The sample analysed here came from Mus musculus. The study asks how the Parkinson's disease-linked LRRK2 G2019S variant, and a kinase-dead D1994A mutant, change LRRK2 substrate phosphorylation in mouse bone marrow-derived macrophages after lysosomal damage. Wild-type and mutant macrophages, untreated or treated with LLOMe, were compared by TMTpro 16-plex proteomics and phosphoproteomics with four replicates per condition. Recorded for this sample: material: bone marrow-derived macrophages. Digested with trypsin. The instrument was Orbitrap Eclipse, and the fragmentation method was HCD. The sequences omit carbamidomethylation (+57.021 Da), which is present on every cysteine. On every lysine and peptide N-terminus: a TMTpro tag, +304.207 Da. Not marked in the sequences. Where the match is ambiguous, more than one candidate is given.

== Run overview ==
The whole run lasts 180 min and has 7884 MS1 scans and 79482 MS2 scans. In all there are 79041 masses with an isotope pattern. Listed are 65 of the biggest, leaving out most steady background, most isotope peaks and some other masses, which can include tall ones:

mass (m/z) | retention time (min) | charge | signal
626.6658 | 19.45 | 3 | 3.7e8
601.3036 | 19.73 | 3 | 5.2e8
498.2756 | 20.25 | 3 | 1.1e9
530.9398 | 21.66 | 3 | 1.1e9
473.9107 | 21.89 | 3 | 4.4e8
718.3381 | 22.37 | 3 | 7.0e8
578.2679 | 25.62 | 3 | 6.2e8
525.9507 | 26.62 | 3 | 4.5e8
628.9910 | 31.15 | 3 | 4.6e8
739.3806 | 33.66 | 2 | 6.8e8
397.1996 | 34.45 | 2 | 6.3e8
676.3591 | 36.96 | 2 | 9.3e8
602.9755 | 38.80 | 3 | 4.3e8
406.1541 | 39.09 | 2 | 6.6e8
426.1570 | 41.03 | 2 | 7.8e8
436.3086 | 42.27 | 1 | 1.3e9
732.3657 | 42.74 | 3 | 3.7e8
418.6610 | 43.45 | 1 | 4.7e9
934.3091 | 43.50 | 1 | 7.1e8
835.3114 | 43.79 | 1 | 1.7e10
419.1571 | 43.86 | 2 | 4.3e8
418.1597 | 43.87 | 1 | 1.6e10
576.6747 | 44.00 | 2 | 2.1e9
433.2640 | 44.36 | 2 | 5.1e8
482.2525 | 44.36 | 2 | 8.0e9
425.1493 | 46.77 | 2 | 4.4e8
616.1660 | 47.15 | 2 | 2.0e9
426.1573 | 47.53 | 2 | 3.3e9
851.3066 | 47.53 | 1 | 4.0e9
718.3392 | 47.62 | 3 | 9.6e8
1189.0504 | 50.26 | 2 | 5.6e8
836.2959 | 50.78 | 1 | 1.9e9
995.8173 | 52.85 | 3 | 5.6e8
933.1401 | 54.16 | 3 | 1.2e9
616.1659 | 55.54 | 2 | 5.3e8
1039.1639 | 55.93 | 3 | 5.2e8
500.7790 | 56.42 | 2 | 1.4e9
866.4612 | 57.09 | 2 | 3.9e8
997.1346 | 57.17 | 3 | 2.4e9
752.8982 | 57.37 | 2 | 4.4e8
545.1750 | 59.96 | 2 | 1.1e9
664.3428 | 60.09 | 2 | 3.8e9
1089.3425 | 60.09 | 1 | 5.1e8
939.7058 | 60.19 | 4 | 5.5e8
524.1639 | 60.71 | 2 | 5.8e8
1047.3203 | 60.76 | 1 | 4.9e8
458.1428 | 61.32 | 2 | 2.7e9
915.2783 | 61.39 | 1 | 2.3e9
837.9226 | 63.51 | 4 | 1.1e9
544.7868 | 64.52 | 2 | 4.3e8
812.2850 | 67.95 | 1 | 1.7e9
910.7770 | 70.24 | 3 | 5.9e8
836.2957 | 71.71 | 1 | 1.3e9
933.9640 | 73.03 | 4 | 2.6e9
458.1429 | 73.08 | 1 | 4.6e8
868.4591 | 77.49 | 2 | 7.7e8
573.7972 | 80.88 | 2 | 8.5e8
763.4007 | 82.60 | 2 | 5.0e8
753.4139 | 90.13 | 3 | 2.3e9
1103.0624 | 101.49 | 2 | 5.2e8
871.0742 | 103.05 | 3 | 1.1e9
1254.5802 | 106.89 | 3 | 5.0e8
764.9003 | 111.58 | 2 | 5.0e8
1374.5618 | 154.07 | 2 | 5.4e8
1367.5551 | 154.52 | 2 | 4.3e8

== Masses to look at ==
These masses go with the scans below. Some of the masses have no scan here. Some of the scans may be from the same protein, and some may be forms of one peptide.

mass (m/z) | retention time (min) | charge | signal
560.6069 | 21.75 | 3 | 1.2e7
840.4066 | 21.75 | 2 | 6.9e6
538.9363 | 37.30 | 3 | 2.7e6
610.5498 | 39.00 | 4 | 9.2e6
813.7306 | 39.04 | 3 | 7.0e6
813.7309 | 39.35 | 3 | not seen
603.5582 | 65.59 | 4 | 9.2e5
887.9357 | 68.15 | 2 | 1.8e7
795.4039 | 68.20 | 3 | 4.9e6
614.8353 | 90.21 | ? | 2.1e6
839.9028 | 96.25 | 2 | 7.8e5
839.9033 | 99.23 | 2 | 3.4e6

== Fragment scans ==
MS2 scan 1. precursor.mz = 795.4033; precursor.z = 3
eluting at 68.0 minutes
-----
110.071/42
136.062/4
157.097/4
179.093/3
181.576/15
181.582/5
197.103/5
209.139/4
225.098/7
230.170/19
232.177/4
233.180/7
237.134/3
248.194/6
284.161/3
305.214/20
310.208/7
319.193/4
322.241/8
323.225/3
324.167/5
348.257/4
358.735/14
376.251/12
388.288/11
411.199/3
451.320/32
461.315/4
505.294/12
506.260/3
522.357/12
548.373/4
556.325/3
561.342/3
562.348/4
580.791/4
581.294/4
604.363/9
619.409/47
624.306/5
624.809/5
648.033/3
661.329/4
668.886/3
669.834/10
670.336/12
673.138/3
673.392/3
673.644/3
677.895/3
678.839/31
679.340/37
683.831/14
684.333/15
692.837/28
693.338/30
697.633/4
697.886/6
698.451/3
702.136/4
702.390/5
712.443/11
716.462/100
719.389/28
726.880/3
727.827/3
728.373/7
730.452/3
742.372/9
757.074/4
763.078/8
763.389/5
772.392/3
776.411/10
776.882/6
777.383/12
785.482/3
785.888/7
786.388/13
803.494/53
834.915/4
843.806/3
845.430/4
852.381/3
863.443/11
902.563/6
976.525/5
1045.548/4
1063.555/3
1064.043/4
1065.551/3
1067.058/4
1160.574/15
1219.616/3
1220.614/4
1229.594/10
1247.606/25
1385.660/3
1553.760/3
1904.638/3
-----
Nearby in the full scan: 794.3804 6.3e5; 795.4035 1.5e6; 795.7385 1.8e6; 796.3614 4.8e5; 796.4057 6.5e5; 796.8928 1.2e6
Assigned peaks:
mz,ion
451.320,y1 +K
522.357,y2 +A
619.409,y3 +P
310.208,y3++
716.462,y4 +P
358.735,y4++
803.494,y5 +S
902.563,y6 +V
661.329,y9++ +DS[+79.9663]H
376.251,b1 +A
505.294,b2 +E
604.363,b3 +V
719.389,b4 +D
776.411,b5 +G
863.443,b6 +S
976.525,b7 +L
1063.555,b8 +S
698.451,y4-H2O
785.482,y5-H2O
845.430,b6-H2O
1045.548,b8-H2O
1160.574,b9-H2O
1247.606,b10-H3PO4
692.837,b11-H3PO4++
742.372,b12-H3PO4++
785.888,b13-H3PO4++
348.257,a1
209.139,int. HV-CO
237.134,int. HV
284.161,int. VSP
324.167,int. HVS
110.071,immonium H
305.214,cleaved tag
693.338,b11-H3PO4++ isotope
Suggested sequence: AEVDGSLSDS[+79.9663]HVSPPAK, tentative; or AEVDGSLS[+79.9663]DSHVSPPAK, tentative
Source protein: ATPase family, AAA domain containing 2B (Atad2b, E9Q166)

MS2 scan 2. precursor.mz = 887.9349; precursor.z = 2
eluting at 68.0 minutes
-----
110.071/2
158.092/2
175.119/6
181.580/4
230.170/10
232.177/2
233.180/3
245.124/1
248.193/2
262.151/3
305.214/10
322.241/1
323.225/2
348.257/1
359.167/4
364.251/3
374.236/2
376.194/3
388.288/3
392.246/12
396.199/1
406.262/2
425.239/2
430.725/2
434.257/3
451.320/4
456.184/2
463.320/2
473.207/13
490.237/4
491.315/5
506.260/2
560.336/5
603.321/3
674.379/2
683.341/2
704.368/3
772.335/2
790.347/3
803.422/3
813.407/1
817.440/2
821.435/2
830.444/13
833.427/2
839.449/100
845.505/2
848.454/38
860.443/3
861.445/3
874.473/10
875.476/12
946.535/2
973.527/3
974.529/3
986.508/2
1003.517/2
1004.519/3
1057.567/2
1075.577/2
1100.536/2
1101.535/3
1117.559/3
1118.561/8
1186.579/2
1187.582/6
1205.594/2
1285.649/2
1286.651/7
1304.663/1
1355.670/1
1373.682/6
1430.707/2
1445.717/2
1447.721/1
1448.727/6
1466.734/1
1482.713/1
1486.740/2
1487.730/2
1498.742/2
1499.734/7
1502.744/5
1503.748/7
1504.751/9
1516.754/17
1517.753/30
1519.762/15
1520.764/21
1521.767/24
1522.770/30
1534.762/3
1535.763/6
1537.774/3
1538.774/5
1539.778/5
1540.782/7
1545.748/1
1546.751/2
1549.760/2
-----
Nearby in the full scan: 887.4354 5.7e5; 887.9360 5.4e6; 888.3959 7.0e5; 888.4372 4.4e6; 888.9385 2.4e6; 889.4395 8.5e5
Assigned peaks:
mz,ion
175.119,y1 +R
262.151,y2 +S
376.194,y3 +N
490.237,y4 +N
603.321,y5 +L
704.368,y6 +T
874.473,y8 +GL
1003.517,y9 +E
1117.559,y10 +N
392.246,b1 +S
491.315,b2 +V
158.092,y1-NH3
245.124,y2-NH3
359.167,y3-NH3
473.207,y4-NH3
1100.536,y10-NH3
1186.579,y11-H3PO4
560.336,b3-H3PO4
674.379,b4-H3PO4
803.422,b5-H3PO4
860.443,b6-H3PO4
973.527,b7-H3PO4
364.251,a1
463.320,a2
305.214,cleaved tag
861.445,b6-H3PO4 isotope
875.476,y8 isotope
974.529,b7-H3PO4 isotope
Suggested sequence: SVS[+79.9663]NEGLTLNNSR, firm
Source protein: Calmodulin-regulated spectrin-associated protein 2 (Camsap2, Q8C1B1)

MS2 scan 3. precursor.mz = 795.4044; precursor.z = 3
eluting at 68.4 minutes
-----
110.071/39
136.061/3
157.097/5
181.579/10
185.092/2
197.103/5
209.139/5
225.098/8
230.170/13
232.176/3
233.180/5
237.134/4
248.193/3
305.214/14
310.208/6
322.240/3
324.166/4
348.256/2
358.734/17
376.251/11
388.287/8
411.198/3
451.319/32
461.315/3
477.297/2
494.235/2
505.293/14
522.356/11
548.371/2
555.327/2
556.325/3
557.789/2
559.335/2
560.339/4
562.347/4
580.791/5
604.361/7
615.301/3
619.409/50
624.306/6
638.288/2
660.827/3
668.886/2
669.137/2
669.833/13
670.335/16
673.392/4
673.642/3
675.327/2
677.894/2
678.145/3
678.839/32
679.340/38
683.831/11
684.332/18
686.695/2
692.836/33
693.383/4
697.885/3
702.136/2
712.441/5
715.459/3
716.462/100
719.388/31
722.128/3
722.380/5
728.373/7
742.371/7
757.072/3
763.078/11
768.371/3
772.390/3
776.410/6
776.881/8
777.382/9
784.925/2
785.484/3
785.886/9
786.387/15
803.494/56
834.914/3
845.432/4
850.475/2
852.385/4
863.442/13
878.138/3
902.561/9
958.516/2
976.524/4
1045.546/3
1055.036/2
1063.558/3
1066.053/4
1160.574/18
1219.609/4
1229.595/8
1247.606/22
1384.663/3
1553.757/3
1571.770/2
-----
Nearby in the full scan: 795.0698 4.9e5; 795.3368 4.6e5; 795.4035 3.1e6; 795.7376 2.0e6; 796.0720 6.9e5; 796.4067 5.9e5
Assigned peaks:
mz,ion
451.319,y1 +K
522.356,y2 +A
619.409,y3 +P
310.208,y3++
716.462,y4 +P
358.734,y4++
803.494,y5 +S
902.561,y6 +V
376.251,b1 +A
505.293,b2 +E
604.361,b3 +V
719.388,b4 +D
776.410,b5 +G
863.442,b6 +S
976.524,b7 +L
785.484,y5-H2O
845.432,b6-H2O
958.516,b7-H2O
1045.546,b8-H3PO4
1160.574,b9-H3PO4
1247.606,b10-H3PO4
1384.663,b11-H3PO4
692.836,b11-H3PO4++
742.371,b12-H3PO4++
785.886,b13-H3PO4++
348.256,a1
477.297,a2
157.097,int. SP-CO
185.092,int. SP
197.103,int. SH-CO
209.139,int. HV-CO
225.098,int. SH
237.134,int. HV
324.166,int. SHV
411.198,int. SHVS
110.071,immonium H
305.214,cleaved tag
786.387,b13-H3PO4++ isotope
Suggested sequence: AEVDGSLS[+79.9663]DSHVSPPAK, fair; or AEVDGSLSDS[+79.9663]HVSPPAK, speculative
Source protein: ATPase family, AAA domain containing 2B (Atad2b, E9Q166)

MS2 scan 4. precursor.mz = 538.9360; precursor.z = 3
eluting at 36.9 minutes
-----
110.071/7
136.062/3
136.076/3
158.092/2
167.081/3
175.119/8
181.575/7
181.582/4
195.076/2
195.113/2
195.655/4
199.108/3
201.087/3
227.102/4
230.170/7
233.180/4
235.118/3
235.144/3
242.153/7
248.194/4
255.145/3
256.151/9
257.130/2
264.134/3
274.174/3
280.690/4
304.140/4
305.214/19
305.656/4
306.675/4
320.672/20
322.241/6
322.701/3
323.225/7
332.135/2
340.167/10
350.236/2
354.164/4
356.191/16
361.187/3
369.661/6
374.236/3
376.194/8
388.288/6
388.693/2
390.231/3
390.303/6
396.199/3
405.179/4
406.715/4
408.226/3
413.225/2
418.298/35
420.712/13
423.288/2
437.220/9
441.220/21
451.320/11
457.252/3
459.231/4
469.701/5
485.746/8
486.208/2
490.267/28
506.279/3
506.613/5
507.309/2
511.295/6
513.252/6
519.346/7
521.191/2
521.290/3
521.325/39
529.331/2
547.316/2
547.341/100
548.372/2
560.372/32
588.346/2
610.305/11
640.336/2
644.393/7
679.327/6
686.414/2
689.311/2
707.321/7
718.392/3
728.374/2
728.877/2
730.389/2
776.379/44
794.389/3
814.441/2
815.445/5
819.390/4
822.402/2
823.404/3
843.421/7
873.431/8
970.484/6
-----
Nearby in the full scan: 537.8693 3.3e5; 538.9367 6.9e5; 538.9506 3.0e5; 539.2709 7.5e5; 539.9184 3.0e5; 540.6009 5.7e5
Assigned peaks:
mz,ion
175.119,y1 +R
376.194,y3 +SN
513.252,y4 +H
257.130,y4++
610.305,y5 +P
305.656,y5++
486.208,y8++ +PPS[+79.9663]
418.298,b1 +L
547.341,b2 +E
644.393,b3 +P
158.092,y1-NH3
679.327,y6-H3PO4
340.167,y6-H3PO4++
776.379,y7-H3PO4
388.693,y7-H3PO4++
873.431,y8-H3PO4
437.220,y8-H3PO4++
970.484,y9-H3PO4
485.746,y9-H3PO4++
529.331,b2-H2O
390.303,a1
519.346,a2
506.279,parent-H3PO4+++
195.113,int. PP
199.108,int. EP-CO
227.102,int. EP
235.118,int. PH
110.071,immonium H
305.214,cleaved tag
Suggested sequence: LEPPPS[+79.9663]PHSNR, firm
Source protein: Arf-GAP with GTPase, ANK repeat and PH domain-containing protein 3 (Agap3, Q8VHH5)

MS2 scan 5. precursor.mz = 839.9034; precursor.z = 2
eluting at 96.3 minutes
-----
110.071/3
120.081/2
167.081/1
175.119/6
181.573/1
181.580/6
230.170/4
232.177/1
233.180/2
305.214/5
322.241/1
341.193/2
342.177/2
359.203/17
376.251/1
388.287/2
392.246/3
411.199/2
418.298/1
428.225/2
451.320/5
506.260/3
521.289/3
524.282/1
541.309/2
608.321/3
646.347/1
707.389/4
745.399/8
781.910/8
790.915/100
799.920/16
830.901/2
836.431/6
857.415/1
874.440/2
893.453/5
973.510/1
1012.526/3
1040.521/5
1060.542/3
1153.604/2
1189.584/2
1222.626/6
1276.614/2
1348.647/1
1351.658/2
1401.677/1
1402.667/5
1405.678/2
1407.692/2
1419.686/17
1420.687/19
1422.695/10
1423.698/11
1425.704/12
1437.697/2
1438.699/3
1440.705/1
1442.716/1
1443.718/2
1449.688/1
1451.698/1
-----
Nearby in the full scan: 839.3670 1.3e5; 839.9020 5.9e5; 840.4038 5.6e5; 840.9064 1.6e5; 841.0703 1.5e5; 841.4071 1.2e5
Assigned peaks:
mz,ion
175.119,y1 +R
359.203,y3 +PS
392.246,b1 +S
521.289,b2 +E
608.321,b3 +S
707.389,b4 +V
836.431,b5 +E
893.453,b6 +G
1040.521,b7 +F
1153.604,b8 +L
341.193,y3-H2O
342.177,y3-NH3
428.225,y4-H3PO4
541.309,y5-H3PO4
745.399,y7-H3PO4
874.440,y8-H3PO4
973.510,y9-H3PO4
1060.542,y10-H3PO4
1189.584,y11-H3PO4
1222.626,b9-H3PO4
1012.526,a7
790.915,parent-H3PO4++
830.901,parent-H2O++
120.081,immonium F
305.214,cleaved tag
Suggested sequence: SESVEGFLS[+79.9663]PSR, firm
Source protein: Calmodulin-regulated spectrin-associated protein 2 (Camsap2, Q8C1B1)

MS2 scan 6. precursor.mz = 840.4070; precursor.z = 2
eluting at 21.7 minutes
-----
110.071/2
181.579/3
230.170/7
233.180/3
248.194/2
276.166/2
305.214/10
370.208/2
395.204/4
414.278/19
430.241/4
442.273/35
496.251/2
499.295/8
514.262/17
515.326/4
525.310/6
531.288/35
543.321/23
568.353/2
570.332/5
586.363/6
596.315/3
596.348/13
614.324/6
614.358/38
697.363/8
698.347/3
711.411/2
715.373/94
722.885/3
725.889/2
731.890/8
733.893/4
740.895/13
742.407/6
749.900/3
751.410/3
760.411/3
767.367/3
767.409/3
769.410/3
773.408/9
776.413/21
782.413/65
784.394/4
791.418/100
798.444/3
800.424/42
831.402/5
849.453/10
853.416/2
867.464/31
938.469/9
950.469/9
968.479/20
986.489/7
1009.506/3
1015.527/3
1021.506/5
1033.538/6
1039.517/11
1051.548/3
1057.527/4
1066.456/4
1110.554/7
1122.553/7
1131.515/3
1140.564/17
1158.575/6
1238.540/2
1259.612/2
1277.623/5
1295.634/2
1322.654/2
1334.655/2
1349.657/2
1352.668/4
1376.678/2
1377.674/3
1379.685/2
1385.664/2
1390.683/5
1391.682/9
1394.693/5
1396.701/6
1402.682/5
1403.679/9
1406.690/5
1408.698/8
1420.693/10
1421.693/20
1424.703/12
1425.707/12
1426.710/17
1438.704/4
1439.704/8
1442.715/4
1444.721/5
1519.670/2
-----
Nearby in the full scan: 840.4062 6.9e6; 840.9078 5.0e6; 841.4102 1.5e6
Assigned peaks:
mz,ion
276.166,y2 +RT
531.288,y5 +PGT
715.373,y7 +PS
1066.456,y10 +PSS[+79.9663]
1238.540,y12 +TA
442.273,b1 +H
543.321,b2 +T
614.358,b3 +A
711.411,b4 +P
798.444,b5 +S
514.262,y5-NH3
697.363,y7-H2O
698.347,y7-NH3
784.394,y8-H3PO4
968.479,y10-H3PO4
1039.517,y11-H3PO4
1140.564,y12-H3PO4
525.310,b2-H2O
596.348,b3-H2O
867.464,b6-H3PO4
1051.548,b8-H3PO4
1131.515,b8-H2O
731.890,b12-H3PO4++
414.278,a1
515.326,a2
586.363,a3
791.418,parent-H3PO4++
831.402,parent-H2O++
596.315,int. PSPGTR
110.071,immonium H
305.214,cleaved tag
Suggested sequence: HTAPSS[+79.9663]PSPGTRT, firm
Source protein: Transforming growth factor-beta receptor-associated protein 1 (Tgfbrap1, Q3UR70)

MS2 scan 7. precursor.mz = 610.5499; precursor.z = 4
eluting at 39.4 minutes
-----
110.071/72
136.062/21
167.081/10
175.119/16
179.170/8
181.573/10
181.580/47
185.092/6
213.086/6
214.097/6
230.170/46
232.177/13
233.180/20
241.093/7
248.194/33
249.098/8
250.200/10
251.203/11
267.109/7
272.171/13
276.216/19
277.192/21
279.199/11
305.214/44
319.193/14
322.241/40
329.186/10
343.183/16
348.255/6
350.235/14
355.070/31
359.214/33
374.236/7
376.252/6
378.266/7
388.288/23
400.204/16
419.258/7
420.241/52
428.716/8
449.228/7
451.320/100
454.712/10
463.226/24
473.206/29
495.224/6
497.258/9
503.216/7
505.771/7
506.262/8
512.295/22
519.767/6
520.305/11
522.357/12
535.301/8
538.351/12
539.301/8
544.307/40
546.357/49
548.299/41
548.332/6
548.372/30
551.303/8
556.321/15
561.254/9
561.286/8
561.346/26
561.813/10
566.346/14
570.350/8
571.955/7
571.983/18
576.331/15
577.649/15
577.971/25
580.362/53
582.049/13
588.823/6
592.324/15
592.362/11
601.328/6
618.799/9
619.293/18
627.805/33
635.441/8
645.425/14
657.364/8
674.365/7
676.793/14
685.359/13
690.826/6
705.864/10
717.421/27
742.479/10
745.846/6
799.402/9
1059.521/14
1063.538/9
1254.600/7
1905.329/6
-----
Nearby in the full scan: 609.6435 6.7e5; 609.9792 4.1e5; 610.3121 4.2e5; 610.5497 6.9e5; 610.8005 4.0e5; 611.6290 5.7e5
Assigned peaks:
mz,ion
451.320,y1 +K
580.362,y2 +E
717.421,y3 +H
359.214,y3++
544.307,y7++
420.241,b1 +D
548.299,b2 +Q
685.359,b3 +H
343.183,b3++
799.402,b4 +N
400.204,b4++
428.716,b5++ +G
676.793,b9++
535.301,y7-H2O++
463.226,b6-H3PO4++
519.767,b7-H3PO4++
1254.600,b9-H3PO4
627.805,b9-H3PO4++
520.305,a2
657.364,a3
110.071,immonium H
305.214,cleaved tag
Suggested sequence: DQHNGS[+79.9663]LTDPSSVHEK, firm
Source protein: Vacuole membrane protein 1 (Vmp1, Q99KU0)

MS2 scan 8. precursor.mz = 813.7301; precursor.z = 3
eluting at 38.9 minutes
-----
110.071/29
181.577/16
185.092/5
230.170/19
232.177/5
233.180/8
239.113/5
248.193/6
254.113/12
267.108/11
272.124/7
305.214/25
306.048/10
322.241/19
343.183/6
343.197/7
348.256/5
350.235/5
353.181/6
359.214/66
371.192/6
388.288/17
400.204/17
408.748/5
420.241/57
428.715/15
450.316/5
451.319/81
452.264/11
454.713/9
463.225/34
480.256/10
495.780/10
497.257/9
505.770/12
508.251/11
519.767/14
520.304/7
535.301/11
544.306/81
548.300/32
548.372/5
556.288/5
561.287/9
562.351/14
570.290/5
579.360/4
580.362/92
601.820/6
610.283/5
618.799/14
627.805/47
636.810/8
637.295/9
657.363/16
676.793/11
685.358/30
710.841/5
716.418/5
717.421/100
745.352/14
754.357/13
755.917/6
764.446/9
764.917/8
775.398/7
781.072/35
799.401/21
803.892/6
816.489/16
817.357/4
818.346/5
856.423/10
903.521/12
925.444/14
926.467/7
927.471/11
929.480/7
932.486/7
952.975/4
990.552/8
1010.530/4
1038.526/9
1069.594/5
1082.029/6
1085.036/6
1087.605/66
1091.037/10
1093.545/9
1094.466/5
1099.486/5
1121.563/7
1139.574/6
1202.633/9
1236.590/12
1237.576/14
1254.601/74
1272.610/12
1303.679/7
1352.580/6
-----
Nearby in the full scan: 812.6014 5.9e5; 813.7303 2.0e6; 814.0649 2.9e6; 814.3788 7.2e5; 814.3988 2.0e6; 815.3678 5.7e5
Same neutral mass as scan 7, in a different charge state. Shared peaks include scan 7's b4++, b5++, b9++, y1, y2, y3, y3++ and y7++.
Assigned peaks:
mz,ion
451.319,y1 +K
580.362,y2 +E
717.421,y3 +H
359.214,y3++
816.489,y4 +V
408.748,y4++
903.521,y5 +S
452.264,y5++
990.552,y6 +S
495.780,y6++
1087.605,y7 +P
544.306,y7++
1202.633,y8 +D
601.820,y8++
1303.679,y9 +T
420.241,b1 +D
548.300,b2 +Q
685.358,b3 +H
343.183,b3++
799.401,b4 +N
400.204,b4++
856.423,b5 +G
428.715,b5++
1352.580,b9
676.793,b9++
562.351,y2-H2O
1069.594,y7-H2O
535.301,y7-H2O++
925.444,b6-H3PO4
463.225,b6-H3PO4++
1038.526,b7-H3PO4
519.767,b7-H3PO4++
1139.574,b8-H3PO4
570.290,b8-H3PO4++
1254.601,b9-H3PO4
627.805,b9-H3PO4++
520.304,a2
657.363,a3
781.072,parent-H3PO4+++
185.092,int. PS
239.113,int. HE-CO
254.113,int. PSS-H2O
267.108,int. HE
272.124,int. PSS
371.192,int. PSSV
508.251,int. PSSVH
637.295,int. PSSVHE
110.071,immonium H
305.214,cleaved tag
Suggested sequence: DQHNGS[+79.9663]LTDPSSVHEK, firm
Source protein: Vacuole membrane protein 1 (Vmp1, Q99KU0)

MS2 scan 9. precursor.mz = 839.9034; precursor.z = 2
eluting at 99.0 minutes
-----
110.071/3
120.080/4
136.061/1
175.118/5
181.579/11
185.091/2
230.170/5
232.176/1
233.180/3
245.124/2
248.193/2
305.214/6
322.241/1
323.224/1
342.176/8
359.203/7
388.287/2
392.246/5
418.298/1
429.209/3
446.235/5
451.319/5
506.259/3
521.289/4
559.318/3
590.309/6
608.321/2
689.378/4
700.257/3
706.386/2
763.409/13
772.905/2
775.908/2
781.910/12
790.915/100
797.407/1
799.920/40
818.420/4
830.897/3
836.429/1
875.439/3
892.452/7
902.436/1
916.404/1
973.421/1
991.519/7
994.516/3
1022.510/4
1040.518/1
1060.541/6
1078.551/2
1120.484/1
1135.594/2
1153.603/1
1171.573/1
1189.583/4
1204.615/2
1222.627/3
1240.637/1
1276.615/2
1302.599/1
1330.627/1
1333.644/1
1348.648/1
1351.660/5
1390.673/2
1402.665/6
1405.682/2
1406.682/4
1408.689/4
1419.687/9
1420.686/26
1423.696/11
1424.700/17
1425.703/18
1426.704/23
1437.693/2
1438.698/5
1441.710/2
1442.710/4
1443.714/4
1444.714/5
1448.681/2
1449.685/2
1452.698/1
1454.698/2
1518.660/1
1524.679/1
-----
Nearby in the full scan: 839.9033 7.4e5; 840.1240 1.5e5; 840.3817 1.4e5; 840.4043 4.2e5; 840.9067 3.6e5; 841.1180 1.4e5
Same precursor as scan 5, but 3 min later. A modification may sit on another residue here, which would move the fragments between the two sites. The peaks in common include that scan's b1, b2, y1 and y3.
Assigned peaks:
mz,ion
175.118,y1 +R
359.203,y3 +PS
446.235,y4 +S
559.318,y5 +L
706.386,y6 +F
763.409,y7 +G
892.452,y8 +E
991.519,y9 +V
392.246,b1 +S
521.289,b2 +E
916.404,b5 +S[+79.9663]VE
973.421,b6 +G
1120.484,b7 +F
245.124,y2-NH3
342.176,y3-NH3
429.209,y4-NH3
1060.541,y10-H3PO4
1189.583,y11-H3PO4
590.309,b3-H3PO4
689.378,b4-H3PO4
818.420,b5-H3PO4
875.439,b6-H3PO4
1022.510,b7-H3PO4
1135.594,b8-H3PO4
1222.627,b9-H3PO4
1302.599,b9-H2O
790.915,parent-H3PO4++
830.897,parent-H2O++
185.091,int. SP
120.080,immonium F
305.214,cleaved tag
Suggested sequence: SES[+79.9663]VEGFLSPSR, firm
Source protein: Calmodulin-regulated spectrin-associated protein 2 (Camsap2, Q8C1B1)

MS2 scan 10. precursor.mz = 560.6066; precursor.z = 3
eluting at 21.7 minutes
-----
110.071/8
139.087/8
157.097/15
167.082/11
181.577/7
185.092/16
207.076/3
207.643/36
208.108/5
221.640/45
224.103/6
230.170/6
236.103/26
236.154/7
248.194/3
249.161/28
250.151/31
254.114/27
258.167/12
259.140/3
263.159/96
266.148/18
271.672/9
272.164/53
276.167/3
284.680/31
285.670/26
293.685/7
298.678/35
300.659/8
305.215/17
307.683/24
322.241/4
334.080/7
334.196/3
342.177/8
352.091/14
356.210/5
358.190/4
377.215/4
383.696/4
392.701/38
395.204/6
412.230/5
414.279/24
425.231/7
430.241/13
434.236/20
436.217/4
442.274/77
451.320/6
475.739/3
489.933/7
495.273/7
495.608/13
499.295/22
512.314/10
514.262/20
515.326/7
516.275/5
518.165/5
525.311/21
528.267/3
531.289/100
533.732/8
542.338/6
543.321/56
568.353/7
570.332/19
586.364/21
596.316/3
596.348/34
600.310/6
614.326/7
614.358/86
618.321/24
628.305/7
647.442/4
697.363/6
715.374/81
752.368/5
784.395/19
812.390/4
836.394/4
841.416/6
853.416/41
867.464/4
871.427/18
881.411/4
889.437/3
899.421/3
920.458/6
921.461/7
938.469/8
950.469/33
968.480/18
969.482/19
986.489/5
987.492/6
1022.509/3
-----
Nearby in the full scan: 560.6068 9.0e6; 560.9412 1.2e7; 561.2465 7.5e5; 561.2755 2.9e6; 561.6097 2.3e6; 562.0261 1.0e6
The same neutral mass as scan 6, in a different charge state and at about the same time. Recurring here: that scan's b1, b2, b3, y2, y5 and y7.
Assigned peaks:
mz,ion
276.167,y2 +RT
377.215,y3 +T
434.236,y4 +G
531.289,y5 +P
266.148,y5++
618.321,y6 +S
715.374,y7 +P
358.190,y7++
533.732,y10++ +PSS[+79.9663]
442.274,b1 +H
221.640,b1++
543.321,b2 +T
272.164,b2++
614.358,b3 +A
307.683,b3++
356.210,b4++ +P
259.140,y2-NH3
514.262,y5-NH3
600.310,y6-H2O
300.659,y6-H2O++
697.363,y7-H2O
784.395,y8-H3PO4
392.701,y8-H3PO4++
871.427,y9-H3PO4
436.217,y9-H3PO4++
968.480,y10-H3PO4
525.311,b2-H2O
263.159,b2-H2O++
596.348,b3-H2O
298.678,b3-H2O++
867.464,b6-H3PO4
414.279,a1
515.326,a2
586.364,a3
157.097,int. PS-CO
167.082,int. PS-H2O
185.092,int. PS
334.080,int. PSS[+79.9663]-H2O
352.091,int. PSS[+79.9663]
412.230,int. PGTR
596.316,int. PSPGTR
110.071,immonium H
305.215,cleaved tag
969.482,y10-H3PO4 isotope
Suggested sequence: HTAPSS[+79.9663]PSPGTRT, firm
Source protein: Transforming growth factor-beta receptor-associated protein 1 (Tgfbrap1, Q3UR70)

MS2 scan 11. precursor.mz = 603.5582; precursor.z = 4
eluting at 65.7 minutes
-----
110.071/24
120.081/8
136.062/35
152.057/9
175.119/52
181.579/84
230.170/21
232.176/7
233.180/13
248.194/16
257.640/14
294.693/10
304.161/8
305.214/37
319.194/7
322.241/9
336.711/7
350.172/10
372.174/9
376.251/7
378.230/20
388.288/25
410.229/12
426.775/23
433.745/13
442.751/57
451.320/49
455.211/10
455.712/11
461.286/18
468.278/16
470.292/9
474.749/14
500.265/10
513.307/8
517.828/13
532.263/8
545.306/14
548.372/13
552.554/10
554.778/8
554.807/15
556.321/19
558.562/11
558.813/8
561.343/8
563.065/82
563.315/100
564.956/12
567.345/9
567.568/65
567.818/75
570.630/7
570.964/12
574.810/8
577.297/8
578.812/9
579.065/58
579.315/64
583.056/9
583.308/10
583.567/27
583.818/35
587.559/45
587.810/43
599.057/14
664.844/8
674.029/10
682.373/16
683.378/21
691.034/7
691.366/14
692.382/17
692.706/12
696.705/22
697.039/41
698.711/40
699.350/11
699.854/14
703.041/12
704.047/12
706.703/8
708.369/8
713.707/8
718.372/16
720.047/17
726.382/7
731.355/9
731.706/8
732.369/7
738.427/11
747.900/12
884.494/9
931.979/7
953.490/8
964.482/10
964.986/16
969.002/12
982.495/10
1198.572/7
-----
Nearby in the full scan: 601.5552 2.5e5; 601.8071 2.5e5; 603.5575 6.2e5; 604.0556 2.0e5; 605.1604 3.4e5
Assigned peaks:
mz,ion
175.119,y1 +R
304.161,y2 +E
336.711,y5++ +VLR
410.229,y6++ +M[+15.9949]
474.749,y7++ +E
532.263,y8++ +D
426.775,b2++ +KD
732.369,b7++
556.321,y4-NH3
378.230,y6-CH4SO++
884.494,y7-CH4SO
442.751,y7-CH4SO++
500.265,y8-CH4SO++
731.355,y12-H3PO4++
461.286,b3-H3PO4++
517.828,b4-H3PO4++
561.343,b5-H3PO4++
683.378,b7-H3PO4++
747.900,b8-H3PO4++
579.065,parent-H3PO4++++
587.559,parent-CH4SO++++
599.057,parent-H2O++++
305.214,cleaved tag
579.315,parent-H3PO4++++ isotope
587.810,parent-CH4SO++++ isotope
Suggested sequence: KDS[+79.9663]ISEDEM[+15.9949]VLRER, good; or KDSIS[+79.9663]EDEM[+15.9949]VLRER, speculative
Source protein: WD and tetratricopeptide repeats protein 1 (Wdtc1, Q80ZK9)

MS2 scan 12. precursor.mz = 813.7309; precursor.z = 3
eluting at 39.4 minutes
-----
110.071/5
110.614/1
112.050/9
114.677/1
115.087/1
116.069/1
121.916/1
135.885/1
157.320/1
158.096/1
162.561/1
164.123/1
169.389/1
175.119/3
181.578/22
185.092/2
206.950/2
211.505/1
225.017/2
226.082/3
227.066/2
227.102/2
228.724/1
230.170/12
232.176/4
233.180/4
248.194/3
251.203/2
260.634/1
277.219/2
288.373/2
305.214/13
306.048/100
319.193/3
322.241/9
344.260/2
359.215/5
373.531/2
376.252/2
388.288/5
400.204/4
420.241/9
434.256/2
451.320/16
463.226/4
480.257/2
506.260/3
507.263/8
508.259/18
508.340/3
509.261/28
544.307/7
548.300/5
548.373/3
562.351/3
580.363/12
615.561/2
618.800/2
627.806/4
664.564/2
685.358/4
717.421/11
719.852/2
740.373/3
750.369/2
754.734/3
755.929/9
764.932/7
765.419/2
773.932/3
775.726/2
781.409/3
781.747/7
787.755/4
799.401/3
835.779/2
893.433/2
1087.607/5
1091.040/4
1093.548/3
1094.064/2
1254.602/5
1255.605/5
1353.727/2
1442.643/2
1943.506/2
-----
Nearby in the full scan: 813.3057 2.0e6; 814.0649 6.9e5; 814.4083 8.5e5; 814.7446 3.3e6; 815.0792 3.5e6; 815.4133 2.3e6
The same neutral mass as scan 7, in a different charge state and at about the same time. Shared peaks include that scan's b3, b4, b4++, y1, y2, y3, y3++ and y7++.
Assigned peaks:
mz,ion
451.320,y1 +K
580.363,y2 +E
717.421,y3 +H
359.215,y3++
1087.607,y7
544.307,y7++
420.241,b1 +D
548.300,b2 +Q
685.358,b3 +H
799.401,b4 +N
400.204,b4++
562.351,y2-H2O
463.226,b6-H3PO4++
1254.602,b9-H3PO4
627.806,b9-H3PO4++
719.852,b11-H3PO4++
110.071,immonium H
305.214,cleaved tag
1255.605,b9-H3PO4 isotope
Suggested sequence: DQHNGS[+79.9663]LTDPSSVHEK, good
Source protein: Vacuole membrane protein 1 (Vmp1, Q99KU0)

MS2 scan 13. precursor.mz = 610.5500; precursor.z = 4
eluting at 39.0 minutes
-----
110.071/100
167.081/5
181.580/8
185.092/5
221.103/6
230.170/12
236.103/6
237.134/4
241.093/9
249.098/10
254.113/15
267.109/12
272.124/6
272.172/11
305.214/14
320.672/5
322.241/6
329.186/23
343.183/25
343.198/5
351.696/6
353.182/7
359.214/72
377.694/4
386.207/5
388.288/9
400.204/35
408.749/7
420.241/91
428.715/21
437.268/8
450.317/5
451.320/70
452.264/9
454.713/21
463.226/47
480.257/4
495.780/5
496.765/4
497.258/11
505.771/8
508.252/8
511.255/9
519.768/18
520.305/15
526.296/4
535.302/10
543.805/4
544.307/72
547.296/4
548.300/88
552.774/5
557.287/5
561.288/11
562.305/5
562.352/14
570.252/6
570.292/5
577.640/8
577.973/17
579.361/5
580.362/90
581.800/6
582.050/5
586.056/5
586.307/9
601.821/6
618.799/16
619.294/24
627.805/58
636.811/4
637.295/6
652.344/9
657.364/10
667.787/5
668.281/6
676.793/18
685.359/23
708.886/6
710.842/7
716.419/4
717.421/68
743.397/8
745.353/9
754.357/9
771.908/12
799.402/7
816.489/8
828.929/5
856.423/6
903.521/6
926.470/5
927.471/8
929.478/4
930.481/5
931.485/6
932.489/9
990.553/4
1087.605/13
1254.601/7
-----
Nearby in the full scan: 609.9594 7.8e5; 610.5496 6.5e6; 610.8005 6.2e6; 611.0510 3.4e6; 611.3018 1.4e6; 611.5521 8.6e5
Same neutral mass as scan 12, at another charge and at about the same time. The peaks in common include scan 12's b4, b4++, y1, y2, y3, y3++, y7 and y7++.
Assigned peaks:
mz,ion
451.320,y1 +K
580.362,y2 +E
717.421,y3 +H
359.214,y3++
816.489,y4 +V
408.749,y4++
903.521,y5 +S
452.264,y5++
990.553,y6 +S
495.780,y6++
1087.605,y7 +P
544.307,y7++
601.821,y8++ +D
652.344,y9++ +T
708.886,y10++ +L
420.241,b1 +D
548.300,b2 +Q
685.359,b3 +H
343.183,b3++
799.402,b4 +N
400.204,b4++
856.423,b5 +G
428.715,b5++
676.793,b9++
562.352,y2-H2O
535.302,y7-H2O++
743.397,y11-H3PO4++
771.908,y12-H3PO4++
828.929,y13-H3PO4++
463.226,b6-H3PO4++
519.768,b7-H3PO4++
570.292,b8-H3PO4++
1254.601,b9-H3PO4
627.805,b9-H3PO4++
667.787,b9-H2O++
668.281,b9-NH3++
520.305,a2
657.364,a3
586.056,parent-H3PO4++++
167.081,int. PS-H2O
185.092,int. PS
237.134,int. VH
249.098,int. HE-H2O
254.113,int. PSS-H2O
267.109,int. HE
272.124,int. PSS
508.252,int. PSSVH
637.295,int. PSSVHE
110.071,immonium H
305.214,cleaved tag
586.307,parent-H3PO4++++ isotope
Suggested sequence: DQHNGS[+79.9663]LTDPSSVHEK, firm
Source protein: Vacuole membrane protein 1 (Vmp1, Q99KU0)

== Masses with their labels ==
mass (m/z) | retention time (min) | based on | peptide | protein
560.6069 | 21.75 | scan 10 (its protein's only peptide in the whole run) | HTAPSS[+79.9663]PSPGTRT | Tgfbrap1 (rests on one peptide)
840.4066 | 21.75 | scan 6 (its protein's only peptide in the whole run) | HTAPSS[+79.9663]PSPGTRT | Tgfbrap1 (rests on one peptide)
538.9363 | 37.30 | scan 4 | LEPPPS[+79.9663]PHSNR | Agap3
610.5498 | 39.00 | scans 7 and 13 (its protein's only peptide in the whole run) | DQHNGS[+79.9663]LTDPSSVHEK | Vmp1 (rests on one peptide)
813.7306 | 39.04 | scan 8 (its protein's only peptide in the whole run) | DQHNGS[+79.9663]LTDPSSVHEK | Vmp1 (rests on one peptide)
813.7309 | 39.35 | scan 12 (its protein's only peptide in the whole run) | DQHNGS[+79.9663]LTDPSSVHEK | Vmp1 (rests on one peptide)
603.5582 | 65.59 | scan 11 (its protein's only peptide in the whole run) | KDS[+79.9663]ISEDEM[+15.9949]VLRER (site uncertain) | Wdtc1 (rests on one peptide)
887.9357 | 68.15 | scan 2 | SVS[+79.9663]NEGLTLNNSR | Camsap2
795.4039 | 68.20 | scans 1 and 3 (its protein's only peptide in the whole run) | AEVDGSLS[+79.9663]DSHVSPPAK (site uncertain) | Atad2b (rests on one peptide)
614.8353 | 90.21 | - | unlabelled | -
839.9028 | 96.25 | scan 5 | SESVEGFLS[+79.9663]PSR | Camsap2
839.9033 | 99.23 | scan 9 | SES[+79.9663]VEGFLSPSR | Camsap2

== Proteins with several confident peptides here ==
- Scans 2, 5 and 9: 2 peptides of Calmodulin-regulated spectrin-associated protein 2 (Camsap2, Q8C1B1). These scans cover residues 437-449 and 1283-1294 of its 1461 residues.